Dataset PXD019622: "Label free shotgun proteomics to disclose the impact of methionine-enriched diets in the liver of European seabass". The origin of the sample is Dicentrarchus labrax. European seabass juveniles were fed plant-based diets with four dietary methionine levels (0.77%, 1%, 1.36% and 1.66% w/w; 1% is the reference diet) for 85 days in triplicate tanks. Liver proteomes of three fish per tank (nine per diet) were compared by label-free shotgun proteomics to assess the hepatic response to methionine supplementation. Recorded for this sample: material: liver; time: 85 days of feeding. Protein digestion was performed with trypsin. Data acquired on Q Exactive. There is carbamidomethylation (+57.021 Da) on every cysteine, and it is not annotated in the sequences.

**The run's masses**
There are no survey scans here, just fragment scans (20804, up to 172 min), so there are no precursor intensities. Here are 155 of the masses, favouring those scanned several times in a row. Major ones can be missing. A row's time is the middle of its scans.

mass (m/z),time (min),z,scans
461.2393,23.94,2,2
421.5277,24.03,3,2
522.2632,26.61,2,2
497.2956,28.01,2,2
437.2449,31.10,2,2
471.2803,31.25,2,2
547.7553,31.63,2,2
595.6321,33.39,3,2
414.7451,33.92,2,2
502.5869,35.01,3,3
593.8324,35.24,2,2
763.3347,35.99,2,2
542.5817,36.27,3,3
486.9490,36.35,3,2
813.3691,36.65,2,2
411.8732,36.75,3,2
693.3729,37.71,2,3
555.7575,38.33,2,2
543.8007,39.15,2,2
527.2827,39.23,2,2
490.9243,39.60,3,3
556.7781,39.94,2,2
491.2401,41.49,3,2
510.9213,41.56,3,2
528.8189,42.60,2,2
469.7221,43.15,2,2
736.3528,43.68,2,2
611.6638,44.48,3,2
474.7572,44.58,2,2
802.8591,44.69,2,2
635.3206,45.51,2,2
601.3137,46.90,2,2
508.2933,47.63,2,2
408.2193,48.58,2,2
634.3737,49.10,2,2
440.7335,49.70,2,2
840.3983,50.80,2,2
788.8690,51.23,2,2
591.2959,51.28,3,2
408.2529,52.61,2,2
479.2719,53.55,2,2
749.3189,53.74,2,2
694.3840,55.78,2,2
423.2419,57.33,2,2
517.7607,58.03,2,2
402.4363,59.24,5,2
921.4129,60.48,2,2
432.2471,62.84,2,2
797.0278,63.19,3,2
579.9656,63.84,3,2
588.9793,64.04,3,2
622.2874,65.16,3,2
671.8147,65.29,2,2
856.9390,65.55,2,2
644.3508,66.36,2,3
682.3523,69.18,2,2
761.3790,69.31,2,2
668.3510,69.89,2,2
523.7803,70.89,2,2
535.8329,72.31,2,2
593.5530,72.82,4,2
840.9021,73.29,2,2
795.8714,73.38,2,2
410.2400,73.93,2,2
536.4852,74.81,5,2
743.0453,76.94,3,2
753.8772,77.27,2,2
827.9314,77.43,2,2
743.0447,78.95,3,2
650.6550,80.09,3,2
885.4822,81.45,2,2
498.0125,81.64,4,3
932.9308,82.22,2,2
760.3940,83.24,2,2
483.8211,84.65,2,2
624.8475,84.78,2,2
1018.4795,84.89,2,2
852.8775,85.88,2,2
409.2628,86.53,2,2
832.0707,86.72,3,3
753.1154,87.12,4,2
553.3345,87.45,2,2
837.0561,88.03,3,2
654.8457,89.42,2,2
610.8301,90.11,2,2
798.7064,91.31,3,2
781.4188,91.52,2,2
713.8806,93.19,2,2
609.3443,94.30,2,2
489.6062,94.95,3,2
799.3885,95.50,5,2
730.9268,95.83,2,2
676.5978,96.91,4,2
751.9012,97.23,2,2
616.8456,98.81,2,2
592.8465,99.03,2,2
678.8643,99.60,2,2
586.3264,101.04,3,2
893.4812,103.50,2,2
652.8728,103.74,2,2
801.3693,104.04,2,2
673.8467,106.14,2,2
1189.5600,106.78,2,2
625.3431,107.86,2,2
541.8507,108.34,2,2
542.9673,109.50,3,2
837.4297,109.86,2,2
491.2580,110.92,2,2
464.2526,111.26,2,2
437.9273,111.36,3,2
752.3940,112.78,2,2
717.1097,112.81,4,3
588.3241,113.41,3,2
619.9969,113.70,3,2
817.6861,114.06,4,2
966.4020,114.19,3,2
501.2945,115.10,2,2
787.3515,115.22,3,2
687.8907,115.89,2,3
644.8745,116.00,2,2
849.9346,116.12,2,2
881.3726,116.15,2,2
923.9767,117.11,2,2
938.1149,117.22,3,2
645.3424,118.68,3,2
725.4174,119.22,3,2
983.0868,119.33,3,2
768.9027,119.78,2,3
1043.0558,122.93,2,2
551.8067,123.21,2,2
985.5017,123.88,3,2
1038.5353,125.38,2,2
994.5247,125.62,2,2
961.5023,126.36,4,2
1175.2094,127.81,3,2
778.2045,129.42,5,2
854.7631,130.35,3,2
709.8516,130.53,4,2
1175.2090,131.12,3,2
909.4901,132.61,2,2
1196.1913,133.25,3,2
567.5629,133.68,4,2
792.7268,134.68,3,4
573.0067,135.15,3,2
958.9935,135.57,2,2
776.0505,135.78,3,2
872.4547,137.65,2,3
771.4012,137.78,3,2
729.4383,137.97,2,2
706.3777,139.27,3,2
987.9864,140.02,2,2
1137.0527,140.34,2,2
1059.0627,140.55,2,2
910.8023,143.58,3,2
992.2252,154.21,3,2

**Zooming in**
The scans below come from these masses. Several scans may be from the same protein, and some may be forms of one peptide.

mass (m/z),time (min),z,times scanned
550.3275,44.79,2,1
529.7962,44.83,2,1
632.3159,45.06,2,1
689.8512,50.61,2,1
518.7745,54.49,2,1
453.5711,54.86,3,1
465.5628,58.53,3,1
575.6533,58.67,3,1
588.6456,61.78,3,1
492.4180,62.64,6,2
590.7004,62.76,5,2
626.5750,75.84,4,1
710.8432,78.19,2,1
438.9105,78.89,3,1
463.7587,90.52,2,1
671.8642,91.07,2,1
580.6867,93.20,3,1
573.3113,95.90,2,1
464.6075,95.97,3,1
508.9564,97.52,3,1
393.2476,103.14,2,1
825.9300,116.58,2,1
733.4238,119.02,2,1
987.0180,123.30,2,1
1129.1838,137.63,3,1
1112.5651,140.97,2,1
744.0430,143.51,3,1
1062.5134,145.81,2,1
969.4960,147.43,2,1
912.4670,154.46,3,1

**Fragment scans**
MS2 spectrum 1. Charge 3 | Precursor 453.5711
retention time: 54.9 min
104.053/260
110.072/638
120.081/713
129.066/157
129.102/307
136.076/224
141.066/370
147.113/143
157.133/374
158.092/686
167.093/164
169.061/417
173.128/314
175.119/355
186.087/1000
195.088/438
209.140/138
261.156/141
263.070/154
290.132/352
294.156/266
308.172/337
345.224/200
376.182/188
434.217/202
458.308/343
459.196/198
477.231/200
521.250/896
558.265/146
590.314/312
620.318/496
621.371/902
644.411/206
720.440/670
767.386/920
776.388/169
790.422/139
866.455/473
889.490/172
Top candidate: NALGHVFVSQMR
Confidence: 0.99
From: Enoyl CoA hydratase domain containing 2 (echdc2, A0A8P4G9I0)
Fragment annotation: 175.119 -> y1, 434.217 -> y3, 521.250 -> y4, 620.318 -> y5, 767.386 -> y6, 866.455 -> y7, 186.087 -> b2, 169.061 -> b2-NH3, 158.092 -> a2, 167.093 -> GH-CO internal, 195.088 -> GH internal, 294.156 -> GHV internal, 308.172 -> LGH internal, 104.053 -> Imm-M, 110.072 -> Imm-H, 120.081 -> Imm-F
Probably mixed in: GQVYILGR, charge 2, m/z 453.26; its peaks: 345.224 -> y3, 458.308 -> y4, 621.371 -> y5, 720.440 -> y6

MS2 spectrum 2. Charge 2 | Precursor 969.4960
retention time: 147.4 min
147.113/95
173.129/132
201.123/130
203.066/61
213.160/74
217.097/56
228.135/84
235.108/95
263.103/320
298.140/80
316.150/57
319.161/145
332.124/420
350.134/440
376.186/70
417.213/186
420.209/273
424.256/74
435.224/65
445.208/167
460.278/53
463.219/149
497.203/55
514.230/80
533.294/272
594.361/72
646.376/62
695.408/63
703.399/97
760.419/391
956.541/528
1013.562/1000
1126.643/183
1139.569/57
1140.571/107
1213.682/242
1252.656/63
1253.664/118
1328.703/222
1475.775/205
Top candidate: FDSIFDSLGPVGGILTGDK
Confidence: 0.99
From: Epidermal growth factor receptor pathway substrate 15 (A0A8C4IVS3)
Fragment annotation: 147.113 -> y1, 319.161 -> y3, 420.209 -> y4, 533.294 -> y5, 646.376 -> y6, 703.399 -> y7, 760.419 -> y8, 956.541 -> y10, 1013.562 -> y11, 1126.643 -> y12, 1213.682 -> y13, 1328.703 -> y14, 1475.775 -> y15, 263.103 -> b2, 350.134 -> b3, 463.219 -> b4, 332.124 -> b3-H2O, 445.208 -> b4-H2O, 235.108 -> a2, 435.224 -> a4, 173.129 -> SI-CO internal, 201.123 -> SI internal, 203.066 -> DS internal, 228.135 -> GGI internal, 298.140 -> DSI-H2O internal, 316.150 -> DSI internal, 376.186 -> IFD internal, 424.256 -> PVGGI internal

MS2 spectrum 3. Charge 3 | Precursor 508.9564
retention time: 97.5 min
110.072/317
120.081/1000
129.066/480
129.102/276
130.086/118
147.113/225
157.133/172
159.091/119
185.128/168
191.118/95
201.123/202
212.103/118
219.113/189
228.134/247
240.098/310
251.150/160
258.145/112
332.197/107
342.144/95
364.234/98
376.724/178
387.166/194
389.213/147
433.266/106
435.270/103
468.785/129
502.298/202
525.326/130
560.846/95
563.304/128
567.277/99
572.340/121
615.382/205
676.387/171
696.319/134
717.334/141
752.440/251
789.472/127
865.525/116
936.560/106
Top candidate: EQFALALHLINQK
Confidence: 0.99
From: Epidermal growth factor receptor pathway substrate 15 (A0A8C4IVS3)
Fragment annotation: 147.113 -> y1, 389.213 -> y3, 502.298 -> y4, 615.382 -> y5, 752.440 -> y6, 376.724 -> y6++, 865.525 -> y7, 433.266 -> y7++, 936.560 -> y8, 468.785 -> y8++, 525.326 -> y9++, 560.846 -> y10++, 129.102 -> y1-H2O, 130.086 -> y1-NH3, 258.145 -> y2-NH3, 240.098 -> b2-H2O, 387.166 -> b3-H2O, 157.133 -> AL-CO internal, 185.128 -> AL internal, 191.118 -> FA-CO internal, 219.113 -> FA internal, 228.134 -> IN internal, 251.150 -> LH internal, 332.197 -> FAL internal, 364.234 -> LHL internal, 435.270 -> LALH internal, 110.072 -> Imm-H, 120.081 -> Imm-F

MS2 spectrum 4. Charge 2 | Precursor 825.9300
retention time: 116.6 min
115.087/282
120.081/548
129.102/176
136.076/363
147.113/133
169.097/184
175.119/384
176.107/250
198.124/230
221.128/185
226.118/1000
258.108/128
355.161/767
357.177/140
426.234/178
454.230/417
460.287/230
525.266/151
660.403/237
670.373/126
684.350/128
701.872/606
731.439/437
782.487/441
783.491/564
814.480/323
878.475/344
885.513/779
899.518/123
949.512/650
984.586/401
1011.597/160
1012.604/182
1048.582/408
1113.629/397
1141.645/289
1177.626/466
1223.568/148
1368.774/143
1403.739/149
Top candidate: FTPQEVAM[+15.9949]ATVTALR
Confidence: 0.99
From: Fructose-bisphosphate aldolase (aldob, A0A8C4EGH7)
Fragment annotation: 175.119 -> y1, 460.287 -> y4, 660.403 -> y6, 731.439 -> y7, 878.475 -> y8, 949.512 -> y9, 1048.582 -> y10, 1177.626 -> y11, 701.872 -> y13++, 814.480 -> y8-CH4SO, 885.513 -> y9-CH4SO, 984.586 -> y10-CH4SO, 1113.629 -> y11-CH4SO, 221.128 -> a2, 355.161 -> PQE internal, 357.177 -> QEV internal, 454.230 -> PQEV internal, 525.266 -> PQEVA internal, 120.081 -> Imm-F

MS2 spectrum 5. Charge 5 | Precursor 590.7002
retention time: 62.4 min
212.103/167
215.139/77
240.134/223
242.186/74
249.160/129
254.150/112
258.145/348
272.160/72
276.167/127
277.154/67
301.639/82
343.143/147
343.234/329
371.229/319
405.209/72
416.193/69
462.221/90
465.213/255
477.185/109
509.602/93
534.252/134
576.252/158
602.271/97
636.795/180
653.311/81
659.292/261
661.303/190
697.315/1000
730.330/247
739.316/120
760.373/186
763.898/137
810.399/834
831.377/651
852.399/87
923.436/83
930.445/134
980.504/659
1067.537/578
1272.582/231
Top candidate: ALSDHHVYLEGTLLKPNMVTAGHSCAK
Confidence: 0.90
From: Fructose-bisphosphate aldolase (aldob, A0A8C4EGH7)
Fragment annotation: 465.213 -> y4, 602.271 -> y5, 301.639 -> y5++, 659.292 -> y6, 730.330 -> y7, 831.377 -> y8, 416.193 -> y8++, 930.445 -> y9, 1272.582 -> y12, 636.795 -> y12++, 272.160 -> b3, 661.303 -> b6, 760.373 -> b7, 923.436 -> b8, 462.221 -> b8++, 254.150 -> b3-H2O, 653.311 -> b12-H2O++, 343.143 -> PNM internal, 477.185 -> SDHH internal

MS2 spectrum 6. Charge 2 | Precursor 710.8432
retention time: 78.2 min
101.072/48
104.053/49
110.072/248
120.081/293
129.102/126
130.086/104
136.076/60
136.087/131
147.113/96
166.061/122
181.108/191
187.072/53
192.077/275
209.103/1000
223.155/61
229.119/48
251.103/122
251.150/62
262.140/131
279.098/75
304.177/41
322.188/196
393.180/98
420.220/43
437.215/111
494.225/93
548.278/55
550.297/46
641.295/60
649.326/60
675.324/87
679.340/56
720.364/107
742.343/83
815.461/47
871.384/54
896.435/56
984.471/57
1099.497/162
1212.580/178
Top candidate: AHLDIETFTMDK
Confidence: 0.99
From: Argininosuccinate synthase (ASS, A0A162BRL2)
Fragment annotation: 147.113 -> y1, 262.140 -> y2, 393.180 -> y3, 494.225 -> y4, 641.295 -> y5, 742.343 -> y6, 871.384 -> y7, 984.471 -> y8, 1099.497 -> y9, 1212.580 -> y10, 675.324 -> y11++, 209.103 -> b2, 322.188 -> b3, 437.215 -> b4, 550.297 -> b5, 679.340 -> b6, 129.102 -> y1-H2O, 130.086 -> y1-NH3, 304.177 -> b3-H2O, 181.108 -> a2, 223.155 -> HL-CO internal, 229.119 -> LD internal, 251.150 -> HL internal, 104.053 -> Imm-M, 110.072 -> Imm-H, 120.081 -> Imm-F

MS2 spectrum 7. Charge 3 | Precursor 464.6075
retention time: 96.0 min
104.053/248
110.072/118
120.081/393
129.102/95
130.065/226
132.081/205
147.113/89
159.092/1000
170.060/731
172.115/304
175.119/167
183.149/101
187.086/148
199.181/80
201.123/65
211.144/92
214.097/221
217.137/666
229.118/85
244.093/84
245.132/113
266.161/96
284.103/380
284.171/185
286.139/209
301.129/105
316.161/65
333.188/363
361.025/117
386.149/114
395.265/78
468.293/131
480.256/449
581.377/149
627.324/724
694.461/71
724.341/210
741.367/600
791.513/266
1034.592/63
Top candidate: MILDGAPLIAIHK
Confidence: 0.99
From: Haloacid dehalogenase-like hydrolase domain-containing protein 2 (hdhd2, A0A8C4FAU2)
Fragment annotation: 147.113 -> y1, 284.171 -> y2, 468.293 -> y4, 581.377 -> y5, 694.461 -> y6, 791.513 -> y7, 1034.592 -> y10, 245.132 -> b2, 129.102 -> y1-H2O, 266.161 -> y2-H2O, 217.137 -> a2, 244.093 -> DGA internal, 286.139 -> LDG internal, 395.265 -> APLI internal, 104.053 -> Imm-M, 110.072 -> Imm-H
Probably mixed in: WNFFGTR, charge 2, m/z 464.23; its peaks: 175.119 -> y1, 301.129 -> b2, 333.188 -> y3, 480.256 -> y4, 627.324 -> y5, 741.367 -> y6

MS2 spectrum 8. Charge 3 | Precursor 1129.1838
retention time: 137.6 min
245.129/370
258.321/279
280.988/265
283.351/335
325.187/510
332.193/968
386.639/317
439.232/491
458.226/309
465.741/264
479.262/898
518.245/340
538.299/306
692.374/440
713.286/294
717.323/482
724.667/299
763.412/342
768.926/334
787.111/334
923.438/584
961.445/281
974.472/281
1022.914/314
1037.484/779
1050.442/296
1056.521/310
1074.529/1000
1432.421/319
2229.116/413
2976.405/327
Top candidate: TGALDVCPFIPVQNVSM[+15.9949]DDCINCANVFGQK
Confidence: 0.90
From: Formimidoyltransferase-cyclodeaminase (ftcd, A0A8C4H032)
Fragment annotation: 332.193 -> y3, 479.262 -> y4, 692.374 -> y6, 763.412 -> y7, 923.438 -> y8, 1037.484 -> y9, 458.226 -> b5, 717.323 -> b7, 961.445 -> b9, 1074.529 -> b10, 325.187 -> b4-H2O, 1056.521 -> b10-H2O, 245.129 -> PF internal, 439.232 -> PVQN internal, 518.245 -> CPFI internal, 538.299 -> PVQNV internal

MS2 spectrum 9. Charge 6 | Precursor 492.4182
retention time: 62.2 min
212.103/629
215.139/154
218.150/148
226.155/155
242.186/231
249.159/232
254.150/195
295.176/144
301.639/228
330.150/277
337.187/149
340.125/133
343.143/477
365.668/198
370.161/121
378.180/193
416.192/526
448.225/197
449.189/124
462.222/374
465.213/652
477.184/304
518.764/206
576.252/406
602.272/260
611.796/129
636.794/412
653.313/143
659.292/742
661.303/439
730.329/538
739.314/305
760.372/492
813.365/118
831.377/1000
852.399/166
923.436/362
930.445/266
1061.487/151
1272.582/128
The same neutral mass as scan 5, at another charge and at about the same time. The peaks in common include that scan's y5++, y6, y7, y8, y8++, y9, y12 and y12++.
Top candidate: ALSDHHVYLEGTLLKPNMVTAGHSCAK
Confidence: 0.99
From: Fructose-bisphosphate aldolase (aldob, A0A8C4EGH7)
Fragment annotation: 218.150 -> y2, 378.180 -> y3, 465.213 -> y4, 602.272 -> y5, 301.639 -> y5++, 659.292 -> y6, 330.150 -> y6++, 730.329 -> y7, 365.668 -> y7++, 831.377 -> y8, 416.192 -> y8++, 930.445 -> y9, 1061.487 -> y10, 1272.582 -> y12, 636.794 -> y12++, 661.303 -> b6, 760.372 -> b7, 923.436 -> b8, 462.222 -> b8++, 518.764 -> b9++, 611.796 -> b11++, 813.365 -> y8-H2O, 254.150 -> b3-H2O, 653.313 -> b12-H2O++, 212.103 -> PN internal, 215.139 -> TL internal, 226.155 -> KP internal, 242.186 -> LK internal, 340.125 -> SDH internal, 343.143 -> PNM internal, 477.184 -> SDHH internal

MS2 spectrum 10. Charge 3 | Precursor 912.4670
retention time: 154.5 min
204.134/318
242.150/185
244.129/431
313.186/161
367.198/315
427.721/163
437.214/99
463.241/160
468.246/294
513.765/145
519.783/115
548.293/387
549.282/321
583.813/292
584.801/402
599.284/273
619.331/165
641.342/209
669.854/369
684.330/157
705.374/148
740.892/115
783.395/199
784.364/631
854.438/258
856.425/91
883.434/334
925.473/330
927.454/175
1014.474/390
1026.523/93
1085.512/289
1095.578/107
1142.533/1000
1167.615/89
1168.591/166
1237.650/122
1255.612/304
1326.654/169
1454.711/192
Top candidate: TAAPGGGSVSAAVAALGAALGAMVGQMTYGK
Confidence: 0.99
From: Formimidoyltransferase-cyclodeaminase (ftcd, A0A8C4H032)
Fragment annotation: 204.134 -> y2, 367.198 -> y3, 468.246 -> y4, 784.364 -> y7, 883.434 -> y8, 1014.474 -> y9, 1085.512 -> y10, 1142.533 -> y11, 1255.612 -> y12, 1326.654 -> y13, 1454.711 -> y15, 244.129 -> b3, 599.284 -> b8, 927.454 -> b12, 1026.523 -> b13, 1168.591 -> b15, 437.214 -> b6-H2O, 242.150 -> AAV internal, 313.186 -> AAVA internal

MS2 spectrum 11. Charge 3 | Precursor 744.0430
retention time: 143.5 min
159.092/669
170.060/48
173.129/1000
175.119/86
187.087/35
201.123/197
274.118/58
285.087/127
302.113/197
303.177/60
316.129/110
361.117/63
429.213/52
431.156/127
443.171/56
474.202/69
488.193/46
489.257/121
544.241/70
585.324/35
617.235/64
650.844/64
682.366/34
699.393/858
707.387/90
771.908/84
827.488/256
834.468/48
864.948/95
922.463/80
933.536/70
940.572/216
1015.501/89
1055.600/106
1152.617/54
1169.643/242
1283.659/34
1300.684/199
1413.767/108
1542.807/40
Top candidate: none found

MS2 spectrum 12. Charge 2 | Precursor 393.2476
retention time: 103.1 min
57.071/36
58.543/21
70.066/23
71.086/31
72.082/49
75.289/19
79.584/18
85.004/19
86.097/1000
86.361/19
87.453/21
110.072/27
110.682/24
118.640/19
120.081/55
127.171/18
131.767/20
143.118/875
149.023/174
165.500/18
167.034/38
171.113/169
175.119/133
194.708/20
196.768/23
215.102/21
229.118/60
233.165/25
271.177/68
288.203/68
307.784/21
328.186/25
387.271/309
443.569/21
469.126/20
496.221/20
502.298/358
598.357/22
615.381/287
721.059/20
Top candidate: GLLDVLR
Confidence: 0.98
From: Serine/threonine-protein phosphatase 4 regulatory subunit 1-like (PPP4R1L, E6ZF25)
Fragment annotation: 175.119 -> y1, 288.203 -> y2, 387.271 -> y3, 502.298 -> y4, 615.381 -> y5, 171.113 -> b2, 271.177 -> y2-NH3, 598.357 -> y5-NH3, 143.118 -> a2, 215.102 -> DV internal, 229.118 -> LD internal, 328.186 -> LDV internal, 72.082 -> Imm-V, 86.097 -> Imm-L/I

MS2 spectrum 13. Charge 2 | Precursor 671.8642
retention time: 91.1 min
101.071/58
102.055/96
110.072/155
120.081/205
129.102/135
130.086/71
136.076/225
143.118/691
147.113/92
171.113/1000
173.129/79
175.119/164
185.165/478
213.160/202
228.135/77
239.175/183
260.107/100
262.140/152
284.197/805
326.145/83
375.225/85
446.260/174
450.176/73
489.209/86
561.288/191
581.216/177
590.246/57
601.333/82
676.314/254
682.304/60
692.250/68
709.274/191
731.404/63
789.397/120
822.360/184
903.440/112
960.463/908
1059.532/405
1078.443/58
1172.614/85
Top candidate: AVLVGNLDDALDK
Confidence: 0.99
From: AB hydrolase-1 domain-containing protein (ephx2, A0A8C4DTQ7)
Fragment annotation: 147.113 -> y1, 262.140 -> y2, 375.225 -> y3, 446.260 -> y4, 561.288 -> y5, 676.314 -> y6, 789.397 -> y7, 903.440 -> y8, 960.463 -> y9, 1059.532 -> y10, 1172.614 -> y11, 171.113 -> b2, 284.197 -> b3, 129.102 -> y1-H2O, 130.086 -> y1-NH3, 143.118 -> a2, 185.165 -> VL-CO internal, 213.160 -> VL internal, 228.135 -> NL internal
Probably mixed in: TSHYPYAEEILQMCDR, charge 3, m/z 671.63; its peaks: 175.119 -> y1, 326.145 -> b3, 450.176 -> y3, 489.209 -> b4, 581.216 -> y4, 709.274 -> y5, 822.360 -> y6, 1078.443 -> b9

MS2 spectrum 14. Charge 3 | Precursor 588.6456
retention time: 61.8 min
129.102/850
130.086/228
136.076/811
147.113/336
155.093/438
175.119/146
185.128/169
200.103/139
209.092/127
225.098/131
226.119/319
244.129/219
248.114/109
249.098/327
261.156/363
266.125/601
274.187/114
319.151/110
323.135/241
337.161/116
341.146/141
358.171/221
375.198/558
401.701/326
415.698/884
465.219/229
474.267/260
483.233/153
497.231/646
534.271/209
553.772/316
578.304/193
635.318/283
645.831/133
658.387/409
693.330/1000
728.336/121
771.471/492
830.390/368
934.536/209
Top candidate: HQAQIDHYLALVNNK
Confidence: 0.99
From: Reticulon (LOC127350257, A0A8P4G919)
Fragment annotation: 147.113 -> y1, 261.156 -> y2, 375.198 -> y3, 474.267 -> y4, 658.387 -> y6, 771.471 -> y7, 934.536 -> y8, 266.125 -> b2, 337.161 -> b3, 465.219 -> b4, 578.304 -> b5, 693.330 -> b6, 830.390 -> b7, 415.698 -> b7++, 497.231 -> b8++, 553.772 -> b9++, 645.831 -> b11++, 129.102 -> y1-H2O, 130.086 -> y1-NH3, 244.129 -> y2-NH3, 358.171 -> y3-NH3, 248.114 -> b2-H2O, 249.098 -> b2-NH3, 319.151 -> b3-H2O, 185.128 -> LA internal, 200.103 -> QA internal, 136.076 -> Imm-Y

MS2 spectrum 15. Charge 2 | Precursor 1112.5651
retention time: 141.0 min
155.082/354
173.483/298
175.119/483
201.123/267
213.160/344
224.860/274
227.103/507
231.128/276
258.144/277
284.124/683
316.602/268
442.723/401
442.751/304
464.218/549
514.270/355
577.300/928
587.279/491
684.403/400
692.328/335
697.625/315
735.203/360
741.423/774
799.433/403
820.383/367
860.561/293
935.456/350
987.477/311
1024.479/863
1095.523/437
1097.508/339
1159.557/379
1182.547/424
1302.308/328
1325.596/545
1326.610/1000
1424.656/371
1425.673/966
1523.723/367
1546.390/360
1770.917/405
Top candidate: unassigned

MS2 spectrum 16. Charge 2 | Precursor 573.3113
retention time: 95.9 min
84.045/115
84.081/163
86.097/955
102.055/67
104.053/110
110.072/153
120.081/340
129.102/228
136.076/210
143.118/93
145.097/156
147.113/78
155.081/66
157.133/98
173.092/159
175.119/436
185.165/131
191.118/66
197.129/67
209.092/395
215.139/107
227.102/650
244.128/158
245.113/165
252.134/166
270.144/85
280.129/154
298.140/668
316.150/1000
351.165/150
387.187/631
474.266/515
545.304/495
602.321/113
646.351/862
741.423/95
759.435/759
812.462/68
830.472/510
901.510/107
Top candidate: [+42.0106]-TTAALTAGLER
Confidence: 0.99
From: Ragulator complex protein LAMTOR4 (lamtor4, A0A8P4GMD7)
Fragment annotation: 175.119 -> y1, 474.266 -> y4, 545.304 -> y5, 646.351 -> y6, 759.435 -> y7, 830.472 -> y8, 901.510 -> y9, 245.113 -> b2, 316.150 -> b3, 387.187 -> b4, 741.423 -> y7-H2O, 812.462 -> y8-H2O, 227.102 -> b2-H2O, 298.140 -> b3-H2O, 145.097 -> TA-CO internal, 155.081 -> TA-H2O internal, 173.092 -> TA internal, 197.129 -> LT-H2O internal, 215.139 -> LT internal, 244.128 -> TAA internal, 84.045 -> Imm-E-H2O, 86.097 -> Imm-L/I, 102.055 -> Imm-E

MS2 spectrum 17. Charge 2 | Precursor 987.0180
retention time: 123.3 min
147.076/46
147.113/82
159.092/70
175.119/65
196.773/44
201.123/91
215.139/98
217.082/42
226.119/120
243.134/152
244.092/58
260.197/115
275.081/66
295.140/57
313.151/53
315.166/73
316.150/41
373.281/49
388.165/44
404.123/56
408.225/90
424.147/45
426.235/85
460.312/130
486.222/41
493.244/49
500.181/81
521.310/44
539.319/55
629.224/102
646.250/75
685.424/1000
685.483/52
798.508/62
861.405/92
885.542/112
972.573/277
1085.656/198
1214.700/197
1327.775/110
Top candidate: LEENCLELSSIPQSILK
Confidence: 0.99
From: Leucine-rich repeat-containing protein 57 (lrrc57, A0A8P4GN56)
Fragment annotation: 147.113 -> y1, 260.197 -> y2, 373.281 -> y3, 460.312 -> y4, 685.424 -> y6, 798.508 -> y7, 885.542 -> y8, 972.573 -> y9, 1085.656 -> y10, 1214.700 -> y11, 1327.775 -> y12, 243.134 -> b2, 486.222 -> b4, 646.250 -> b5, 629.224 -> b5-NH3, 215.139 -> a2, 201.123 -> LS internal, 226.119 -> PQ internal, 244.092 -> EN internal, 275.081 -> NC internal, 295.140 -> PQS-H2O internal, 313.151 -> PQS internal, 388.165 -> NCL internal, 404.123 -> ENC internal, 426.235 -> SIPQ internal, 539.319 -> PQSIL internal

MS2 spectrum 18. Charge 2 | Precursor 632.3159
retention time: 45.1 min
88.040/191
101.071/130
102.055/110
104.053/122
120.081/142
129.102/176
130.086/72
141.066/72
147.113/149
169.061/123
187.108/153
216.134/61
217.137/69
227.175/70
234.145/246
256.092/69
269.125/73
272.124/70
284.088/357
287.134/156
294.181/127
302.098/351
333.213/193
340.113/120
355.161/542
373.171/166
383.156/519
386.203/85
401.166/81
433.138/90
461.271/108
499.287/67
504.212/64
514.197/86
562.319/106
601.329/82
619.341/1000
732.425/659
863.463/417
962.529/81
Top candidate: EGDVMIGTQVSK
Confidence: 0.99
From: Prostaglandin reductase 1 (LOC127379317, A0A8C4EBN5)
Fragment annotation: 147.113 -> y1, 234.145 -> y2, 333.213 -> y3, 461.271 -> y4, 562.319 -> y5, 619.341 -> y6, 732.425 -> y7, 863.463 -> y8, 962.529 -> y9, 302.098 -> b3, 401.166 -> b4, 129.102 -> y1-H2O, 130.086 -> y1-NH3, 216.134 -> y2-H2O, 601.329 -> y6-H2O, 169.061 -> b2-H2O, 284.088 -> b3-H2O, 383.156 -> b4-H2O, 514.197 -> b5-H2O, 102.055 -> a1, 373.171 -> a4, 187.108 -> VS internal, 269.125 -> GTQ-H2O internal, 272.124 -> GDV internal, 287.134 -> GTQ internal, 386.203 -> GTQV internal, 88.040 -> Imm-D, 101.071 -> Imm-Q, 104.053 -> Imm-M

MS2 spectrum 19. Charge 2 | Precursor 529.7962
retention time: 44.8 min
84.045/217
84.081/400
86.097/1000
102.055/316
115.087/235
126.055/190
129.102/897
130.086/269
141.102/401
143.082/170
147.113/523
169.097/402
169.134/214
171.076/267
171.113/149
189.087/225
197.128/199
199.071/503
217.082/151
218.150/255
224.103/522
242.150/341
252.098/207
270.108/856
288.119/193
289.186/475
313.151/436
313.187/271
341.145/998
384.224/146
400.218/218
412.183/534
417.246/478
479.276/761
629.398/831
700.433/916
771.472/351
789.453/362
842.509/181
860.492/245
Top candidate: ESAAAVLQAAK
Confidence: 0.99
From: Formimidoyltransferase-cyclodeaminase (ftcd, A0A8C4H032)
Fragment annotation: 147.113 -> y1, 218.150 -> y2, 289.186 -> y3, 417.246 -> y4, 629.398 -> y6, 700.433 -> y7, 771.472 -> y8, 842.509 -> y9, 217.082 -> b2, 288.119 -> b3, 129.102 -> y1-H2O, 130.086 -> y1-NH3, 400.218 -> y4-NH3, 199.071 -> b2-H2O, 270.108 -> b3-H2O, 341.145 -> b4-H2O, 412.183 -> b5-H2O, 102.055 -> a1, 189.087 -> a2, 115.087 -> AA-CO internal, 143.082 -> AA internal, 171.113 -> AV internal, 242.150 -> LQ internal, 313.187 -> LQA internal, 384.224 -> LQAA internal, 84.045 -> Imm-E-H2O, 84.081 -> Imm-K-NH3, 86.097 -> Imm-L/I

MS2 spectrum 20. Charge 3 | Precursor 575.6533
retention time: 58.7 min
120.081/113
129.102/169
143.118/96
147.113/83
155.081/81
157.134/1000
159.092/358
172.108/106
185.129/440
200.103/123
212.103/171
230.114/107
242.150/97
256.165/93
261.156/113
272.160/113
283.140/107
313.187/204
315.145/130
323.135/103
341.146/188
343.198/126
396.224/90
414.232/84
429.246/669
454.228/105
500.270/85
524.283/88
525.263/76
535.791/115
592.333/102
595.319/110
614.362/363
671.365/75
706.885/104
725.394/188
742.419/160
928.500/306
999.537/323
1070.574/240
Top candidate: ALQASALAAWQGKPANK
Confidence: 0.99
From: Fructose-bisphosphate aldolase (aldob, A0A8C4EGH7)
Fragment annotation: 147.113 -> y1, 261.156 -> y2, 429.246 -> y4, 614.362 -> y6, 742.419 -> y7, 928.500 -> y8, 999.537 -> y9, 500.270 -> y9++, 1070.574 -> y10, 535.791 -> y10++, 592.333 -> y11++, 671.365 -> y13++, 706.885 -> y14++, 185.129 -> b2, 313.187 -> b3, 129.102 -> y1-H2O, 725.394 -> y7-NH3, 454.228 -> b5-NH3, 524.283 -> b6-H2O, 525.263 -> b6-NH3, 157.134 -> a2, 172.108 -> QA-CO internal, 200.103 -> QA internal, 212.103 -> ASA-H2O internal, 230.114 -> ASA internal, 242.150 -> LQ internal, 256.165 -> ALA internal, 272.160 -> SAL internal, 283.140 -> PAN internal, 315.145 -> WQ internal, 343.198 -> ASAL internal, 159.092 -> Imm-W

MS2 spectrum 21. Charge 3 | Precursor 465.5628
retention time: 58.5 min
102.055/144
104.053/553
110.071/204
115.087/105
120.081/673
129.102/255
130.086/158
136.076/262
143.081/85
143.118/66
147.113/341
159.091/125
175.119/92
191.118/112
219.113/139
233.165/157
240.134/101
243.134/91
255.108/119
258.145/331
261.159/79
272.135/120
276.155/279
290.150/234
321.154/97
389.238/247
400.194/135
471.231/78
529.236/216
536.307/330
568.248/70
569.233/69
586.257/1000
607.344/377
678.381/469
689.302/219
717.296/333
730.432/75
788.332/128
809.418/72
Top candidate: DRQEGMAAFIEK
Confidence: 0.99
From: Enoyl CoA hydratase domain containing 2 (echdc2, A0A8P4G9I0)
Fragment annotation: 147.113 -> y1, 276.155 -> y2, 389.238 -> y3, 536.307 -> y4, 607.344 -> y5, 678.381 -> y6, 809.418 -> y7, 272.135 -> b2, 400.194 -> b3, 529.236 -> b4, 586.257 -> b5, 717.296 -> b6, 788.332 -> b7, 129.102 -> y1-H2O, 130.086 -> y1-NH3, 258.145 -> y2-H2O, 255.108 -> b2-NH3, 568.248 -> b5-H2O, 569.233 -> b5-NH3, 689.302 -> a6, 115.087 -> AA-CO internal, 143.081 -> AA internal, 191.118 -> AF-CO internal, 219.113 -> AF internal, 233.165 -> FI-CO internal, 243.134 -> IE internal, 261.159 -> FI internal, 290.150 -> AAF internal, 471.231 -> RQEG internal, 102.055 -> Imm-E, 104.053 -> Imm-M, 120.081 -> Imm-F

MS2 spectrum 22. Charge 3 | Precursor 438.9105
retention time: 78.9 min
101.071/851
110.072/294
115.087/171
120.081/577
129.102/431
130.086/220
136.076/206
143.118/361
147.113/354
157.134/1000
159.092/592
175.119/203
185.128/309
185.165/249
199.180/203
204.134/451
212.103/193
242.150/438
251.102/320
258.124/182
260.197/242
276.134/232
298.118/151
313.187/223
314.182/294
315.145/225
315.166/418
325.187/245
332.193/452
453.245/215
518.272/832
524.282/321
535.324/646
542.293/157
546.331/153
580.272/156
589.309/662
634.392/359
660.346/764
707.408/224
Against scan 20, the neutral mass is about 410.23 Da lighter. The peaks in common include that scan's b2, b3 and y1. Moved by the same mass: scan 20's y6 to 204.134 (y2 here), y7 to 332.193 (y3 here), y8 to 518.272 (y4 here), y9 to 589.309 (y5 here), y10 to 660.346 (y6 here).
Top candidate: ALQASALAAWQGK
Confidence: 0.99
From: Fructose-bisphosphate aldolase (aldob, A0A8C4EGH7)
Fragment annotation: 147.113 -> y1, 204.134 -> y2, 332.193 -> y3, 518.272 -> y4, 589.309 -> y5, 660.346 -> y6, 185.128 -> b2, 313.187 -> b3, 542.293 -> b6, 129.102 -> y1-H2O, 130.086 -> y1-NH3, 314.182 -> y3-H2O, 315.166 -> y3-NH3, 453.245 -> b5-H2O, 524.282 -> b6-H2O, 157.134 -> a2, 242.150 -> LQ internal, 258.124 -> AW internal, 315.145 -> WQ internal, 101.071 -> Imm-Q, 159.092 -> Imm-W

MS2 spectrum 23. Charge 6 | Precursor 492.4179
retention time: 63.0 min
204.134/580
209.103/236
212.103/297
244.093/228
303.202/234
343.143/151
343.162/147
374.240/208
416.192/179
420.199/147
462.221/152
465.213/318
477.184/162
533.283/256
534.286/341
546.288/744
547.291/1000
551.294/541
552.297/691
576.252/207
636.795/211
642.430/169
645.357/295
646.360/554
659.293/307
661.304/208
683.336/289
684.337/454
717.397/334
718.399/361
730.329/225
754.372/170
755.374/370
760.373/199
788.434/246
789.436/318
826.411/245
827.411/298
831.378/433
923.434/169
Same neutral mass as scan 5, at another charge. The peaks in common include that scan's b8, b8++, y4, y6, y7, y8, y8++ and y12++.
Top candidate: ALSDHHVYLEGTLLKPNMVTAGHSCAK
Confidence: 0.90
From: Fructose-bisphosphate aldolase (aldob, A0A8C4EGH7)
Fragment annotation: 465.213 -> y4, 659.293 -> y6, 730.329 -> y7, 831.378 -> y8, 416.192 -> y8++, 636.795 -> y12++, 661.304 -> b6, 760.373 -> b7, 923.434 -> b8, 462.221 -> b8++

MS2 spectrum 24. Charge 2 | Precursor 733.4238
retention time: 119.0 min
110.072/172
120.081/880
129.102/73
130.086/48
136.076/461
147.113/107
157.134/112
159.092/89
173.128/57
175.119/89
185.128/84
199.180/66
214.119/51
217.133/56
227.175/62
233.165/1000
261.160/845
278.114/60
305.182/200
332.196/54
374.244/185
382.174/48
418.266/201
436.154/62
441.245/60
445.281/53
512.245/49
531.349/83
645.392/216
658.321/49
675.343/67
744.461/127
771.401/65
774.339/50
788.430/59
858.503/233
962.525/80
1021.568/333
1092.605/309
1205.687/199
Top candidate: FLIAYNVNLIGTK
Confidence: 0.99
From: Formimidoyltransferase-cyclodeaminase (ftcd, A0A8C4H032)
Fragment annotation: 147.113 -> y1, 305.182 -> y3, 418.266 -> y4, 531.349 -> y5, 645.392 -> y6, 744.461 -> y7, 858.503 -> y8, 1021.568 -> y9, 1092.605 -> y10, 1205.687 -> y11, 261.160 -> b2, 374.244 -> b3, 445.281 -> b4, 129.102 -> y1-H2O, 130.086 -> y1-NH3, 233.165 -> a2, 157.134 -> IA-CO internal, 185.128 -> IA internal, 199.180 -> LI-CO internal, 214.119 -> NV internal, 227.175 -> LI internal, 278.114 -> YN internal, 441.245 -> NVNL internal, 120.081 -> Imm-F, 136.076 -> Imm-Y

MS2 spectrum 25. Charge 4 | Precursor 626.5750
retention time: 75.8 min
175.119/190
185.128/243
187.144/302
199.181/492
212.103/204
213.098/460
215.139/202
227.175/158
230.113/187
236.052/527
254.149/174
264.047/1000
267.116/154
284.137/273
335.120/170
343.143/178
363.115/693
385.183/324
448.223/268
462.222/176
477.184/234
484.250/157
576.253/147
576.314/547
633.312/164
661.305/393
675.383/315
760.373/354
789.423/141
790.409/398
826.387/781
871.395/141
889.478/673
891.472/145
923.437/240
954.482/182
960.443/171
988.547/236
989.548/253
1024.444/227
Relative to scan 23, the neutral mass is about 446.19 Da lighter. The peaks in common include that scan's b6, b7, b8 and b8++. Shifted by that mass: scan 23's y6 to 213.098 (y2 here), y7 to 284.137 (y3 here), y8 to 385.183 (y4 here).
Top candidate: ALSDHHVYLEGTLLKPNMVTAGH
Confidence: 0.90
From: Fructose-bisphosphate aldolase (aldob, A0A8C4EGH7)
Fragment annotation: 213.098 -> y2, 284.137 -> y3, 385.183 -> y4, 484.250 -> y5, 826.387 -> y8, 954.482 -> y9, 185.128 -> b2, 661.305 -> b6, 760.373 -> b7, 923.437 -> b8, 462.222 -> b8++, 254.149 -> b3-H2O, 633.312 -> a6, 212.103 -> TAG-H2O internal, 230.113 -> TAG internal, 343.143 -> PNM internal, 477.184 -> SDHH internal

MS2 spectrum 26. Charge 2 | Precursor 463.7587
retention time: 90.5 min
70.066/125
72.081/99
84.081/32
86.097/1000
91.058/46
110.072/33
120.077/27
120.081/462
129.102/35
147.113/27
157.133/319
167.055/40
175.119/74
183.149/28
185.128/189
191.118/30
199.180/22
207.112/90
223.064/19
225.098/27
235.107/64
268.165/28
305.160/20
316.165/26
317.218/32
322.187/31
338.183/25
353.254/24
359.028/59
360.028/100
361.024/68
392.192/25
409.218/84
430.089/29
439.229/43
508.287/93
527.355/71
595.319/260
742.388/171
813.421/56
Top candidate: LAFSVSFR
Confidence: 0.99
From: C1q domain-containing protein (LOC127377325, A0A8P4K0B5)
Fragment annotation: 175.119 -> y1, 322.187 -> y2, 409.218 -> y3, 508.287 -> y4, 595.319 -> y5, 742.388 -> y6, 813.421 -> y7, 185.128 -> b2, 305.160 -> y2-NH3, 392.192 -> y3-NH3, 157.133 -> a2, 207.112 -> FS-CO internal, 235.107 -> FS internal, 72.081 -> Imm-V, 86.097 -> Imm-L/I, 120.081 -> Imm-F

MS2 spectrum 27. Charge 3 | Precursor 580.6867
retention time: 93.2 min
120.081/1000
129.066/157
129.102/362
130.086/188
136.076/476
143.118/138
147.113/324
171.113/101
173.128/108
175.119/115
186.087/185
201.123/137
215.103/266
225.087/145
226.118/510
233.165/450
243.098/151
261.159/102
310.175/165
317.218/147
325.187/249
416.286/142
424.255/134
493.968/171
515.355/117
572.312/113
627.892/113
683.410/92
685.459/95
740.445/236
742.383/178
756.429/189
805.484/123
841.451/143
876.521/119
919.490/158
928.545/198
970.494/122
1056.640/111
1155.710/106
Top candidate: LFPQVVKDQGIVVGIK
Confidence: 0.99
From: Fructose-bisphosphate aldolase (aldob, A0A8C4EGH7)
Fragment annotation: 147.113 -> y1, 317.218 -> y3, 416.286 -> y4, 515.355 -> y5, 685.459 -> y7, 928.545 -> y9, 1056.640 -> y10, 1155.710 -> y11, 627.892 -> y12++, 740.445 -> y14++, 493.968 -> y14+++, 261.159 -> b2, 129.102 -> y1-H2O, 130.086 -> y1-NH3, 683.410 -> y13-NH3++, 233.165 -> a2, 143.118 -> GI-CO internal, 171.113 -> GI internal, 226.118 -> PQ internal, 325.187 -> PQV internal, 424.255 -> PQVV internal, 120.081 -> Imm-F
Probably mixed in: GAGAFGYFEVTHDITR, charge 3, m/z 580.95; its peaks: 129.066 -> b2, 175.119 -> y1, 186.087 -> b3, 742.383 -> y6, 841.451 -> y7, 970.494 -> y8

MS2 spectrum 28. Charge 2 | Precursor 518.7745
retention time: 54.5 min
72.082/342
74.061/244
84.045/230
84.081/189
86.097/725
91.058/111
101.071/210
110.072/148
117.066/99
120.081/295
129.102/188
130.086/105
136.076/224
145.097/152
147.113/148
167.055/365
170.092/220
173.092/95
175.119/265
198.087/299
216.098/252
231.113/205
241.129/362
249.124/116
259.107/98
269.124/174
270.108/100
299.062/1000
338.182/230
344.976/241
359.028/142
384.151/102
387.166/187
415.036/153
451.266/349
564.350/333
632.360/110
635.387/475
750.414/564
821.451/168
Top candidate: GGTADALLYR
Confidence: 0.99
From: Cytochrome c oxidase subunit 7A2 (A0A8C4I517)
Fragment annotation: 175.119 -> y1, 338.182 -> y2, 451.266 -> y3, 564.350 -> y4, 635.387 -> y5, 750.414 -> y6, 821.451 -> y7, 216.098 -> b3, 198.087 -> b3-H2O, 269.124 -> b4-H2O, 384.151 -> b5-H2O, 145.097 -> TA-CO internal, 173.092 -> TA internal, 74.061 -> Imm-T, 86.097 -> Imm-L/I, 136.076 -> Imm-Y

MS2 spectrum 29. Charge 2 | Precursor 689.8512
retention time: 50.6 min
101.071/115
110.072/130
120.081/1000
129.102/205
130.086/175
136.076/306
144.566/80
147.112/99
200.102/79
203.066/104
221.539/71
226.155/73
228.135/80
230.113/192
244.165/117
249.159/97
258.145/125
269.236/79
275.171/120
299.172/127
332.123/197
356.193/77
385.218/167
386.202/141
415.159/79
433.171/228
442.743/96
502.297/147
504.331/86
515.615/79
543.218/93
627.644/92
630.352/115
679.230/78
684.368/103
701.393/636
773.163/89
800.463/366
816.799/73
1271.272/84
Top candidate: DSFTQVAQVQQK
Confidence: 0.99
From: Epidermal growth factor receptor pathway substrate 15 (A0A8C4IVS3)
Fragment annotation: 147.112 -> y1, 275.171 -> y2, 502.297 -> y4, 630.352 -> y5, 701.393 -> y6, 800.463 -> y7, 203.066 -> b2, 129.102 -> y1-H2O, 130.086 -> y1-NH3, 258.145 -> y2-NH3, 385.218 -> y3-H2O, 386.202 -> y3-NH3, 684.368 -> y6-NH3, 332.123 -> b3-H2O, 433.171 -> b4-H2O, 200.102 -> AQ internal, 228.135 -> QV internal, 230.113 -> TQ internal, 299.172 -> QVA internal, 356.193 -> QVQ internal, 101.071 -> Imm-Q, 120.081 -> Imm-F

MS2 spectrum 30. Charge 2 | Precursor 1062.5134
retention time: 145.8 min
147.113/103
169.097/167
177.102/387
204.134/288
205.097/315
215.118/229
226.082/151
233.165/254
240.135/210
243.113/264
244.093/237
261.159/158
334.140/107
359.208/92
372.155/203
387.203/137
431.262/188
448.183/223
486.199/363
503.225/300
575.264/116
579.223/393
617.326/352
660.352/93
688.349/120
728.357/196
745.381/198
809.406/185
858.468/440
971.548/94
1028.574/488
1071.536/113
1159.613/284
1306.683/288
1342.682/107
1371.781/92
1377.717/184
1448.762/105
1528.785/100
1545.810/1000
Top candidate: GFENMPAAFMGILQGENIGK
Confidence: 0.99
From: Prostaglandin reductase 1 (LOC127379317, A0A8C4EBN5)
Fragment annotation: 147.113 -> y1, 204.134 -> y2, 431.262 -> y4, 617.326 -> y6, 745.381 -> y7, 858.468 -> y8, 971.548 -> y9, 1028.574 -> y10, 1159.613 -> y11, 1306.683 -> y12, 1377.717 -> y13, 1448.762 -> y14, 1545.810 -> y15, 205.097 -> b2, 334.140 -> b3, 448.183 -> b4, 579.223 -> b5, 728.357 -> y7-NH3, 1528.785 -> y15-NH3, 177.102 -> a2, 169.097 -> PA internal, 226.082 -> EN-H2O internal, 240.135 -> PAA internal, 244.093 -> EN internal, 387.203 -> PAAF internal, 575.264 -> PAAFMG internal

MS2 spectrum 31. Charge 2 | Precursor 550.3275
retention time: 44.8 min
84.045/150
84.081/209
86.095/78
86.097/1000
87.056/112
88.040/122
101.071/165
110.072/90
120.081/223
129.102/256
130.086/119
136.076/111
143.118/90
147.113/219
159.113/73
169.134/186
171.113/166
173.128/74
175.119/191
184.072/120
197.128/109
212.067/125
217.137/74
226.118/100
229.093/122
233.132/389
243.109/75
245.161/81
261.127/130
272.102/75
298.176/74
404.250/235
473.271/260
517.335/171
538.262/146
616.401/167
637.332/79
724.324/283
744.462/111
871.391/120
Top candidate: LGGQQVISAVK
Confidence: 0.99
From: Glucocorticoid receptor (LOC127364656, A0A8C4GKP9)
Fragment annotation: 147.113 -> y1, 404.250 -> y4, 517.335 -> y5, 616.401 -> y6, 744.462 -> y7, 171.113 -> b2, 129.102 -> y1-H2O, 130.086 -> y1-NH3, 143.118 -> a2, 243.109 -> GGQ internal, 84.045 -> Imm-Q-NH3, 84.081 -> Imm-K-NH3, 86.097 -> Imm-L/I, 101.071 -> Imm-Q

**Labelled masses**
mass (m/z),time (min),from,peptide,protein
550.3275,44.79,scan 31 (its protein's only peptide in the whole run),LGGQQVISAVK,Glucocorticoid receptor (A0A8C4GKP9) (rests on one peptide)
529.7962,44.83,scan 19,ESAAAVLQAAK,ftcd
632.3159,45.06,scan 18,EGDVMIGTQVSK,Prostaglandin reductase 1 (A0A8C4EBN5)
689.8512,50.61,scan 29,DSFTQVAQVQQK,Epidermal growth factor receptor pathway substrate 15 (A0A8C4IVS3)
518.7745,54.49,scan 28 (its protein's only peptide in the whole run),GGTADALLYR,Cytochrome c oxidase subunit 7A2 (A0A8C4I517) (rests on one peptide)
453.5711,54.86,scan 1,NALGHVFVSQMR,echdc2
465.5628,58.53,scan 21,DRQEGMAAFIEK,echdc2
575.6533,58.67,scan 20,ALQASALAAWQGKPANK,aldob
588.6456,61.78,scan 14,HQAQIDHYLALVNNK,Reticulon (A0A8P4G919)
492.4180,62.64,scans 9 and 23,ALSDHHVYLEGTLLKPNMVTAGHSCAK,aldob
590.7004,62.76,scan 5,ALSDHHVYLEGTLLKPNMVTAGHSCAK,aldob
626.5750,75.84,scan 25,ALSDHHVYLEGTLLKPNMVTAGH,aldob
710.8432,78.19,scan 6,AHLDIETFTMDK,ASS
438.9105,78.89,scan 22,ALQASALAAWQGK,aldob
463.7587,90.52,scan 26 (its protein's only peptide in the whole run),LAFSVSFR,C1q domain-containing protein (A0A8P4K0B5) (rests on one peptide)
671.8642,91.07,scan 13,AVLVGNLDDALDK,ephx2
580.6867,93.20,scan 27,LFPQVVKDQGIVVGIK,aldob
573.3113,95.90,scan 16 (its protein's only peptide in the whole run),[+42.0106]-TTAALTAGLER,lamtor4 (rests on one peptide)
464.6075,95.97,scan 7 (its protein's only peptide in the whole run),MILDGAPLIAIHK,hdhd2 (rests on one peptide)
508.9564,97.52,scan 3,EQFALALHLINQK,Epidermal growth factor receptor pathway substrate 15 (A0A8C4IVS3)
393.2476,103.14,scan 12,GLLDVLR,PPP4R1L
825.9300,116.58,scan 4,FTPQEVAM[+15.9949]ATVTALR,aldob
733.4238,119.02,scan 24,FLIAYNVNLIGTK,ftcd
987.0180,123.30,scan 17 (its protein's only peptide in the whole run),LEENCLELSSIPQSILK,lrrc57 (rests on one peptide)
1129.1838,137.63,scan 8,TGALDVCPFIPVQNVSM[+15.9949]DDCINCANVFGQK,ftcd
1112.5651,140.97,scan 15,no label,-
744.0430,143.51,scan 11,no label,-
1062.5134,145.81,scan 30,GFENMPAAFMGILQGENIGK,Prostaglandin reductase 1 (A0A8C4EBN5)
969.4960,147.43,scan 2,FDSIFDSLGPVGGILTGDK,Epidermal growth factor receptor pathway substrate 15 (A0A8C4IVS3)
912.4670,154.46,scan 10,TAAPGGGSVSAAVAALGAALGAMVGQMTYGK,ftcd

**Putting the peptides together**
- Scans 1 and 21: 2 peptides of Enoyl CoA hydratase domain containing 2 (echdc2, A0A8P4G9I0). These scans cover residues 94-105 and 313-324 of its 332 residues.
- Scans 2, 3 and 29: 3 peptides of Epidermal growth factor receptor pathway substrate 15 (A0A8C4IVS3). These scans cover residues 127-145, 314-326 and 517-528 of its 1034 residues.
- Scans 4, 5, 9, 20, 22, 23, 25 and 27: 6 peptides of Fructose-bisphosphate aldolase (aldob, A0A8C4EGH7). These scans cover residues 141-156, 264-290, 292-306 and 353-369 of its 412 residues.
- Scans 8, 10, 19 and 24: 4 peptides of Formimidoyltransferase-cyclodeaminase (ftcd, A0A8C4H032). These scans cover residues 91-120, 187-199, 356-386 and 532-542 of its 545 residues.
- Scans 18 and 30: 2 peptides of Prostaglandin reductase 1 (LOC127379317, A0A8C4EBN5). These scans cover residues 60-71 and 305-324 of its 329 residues.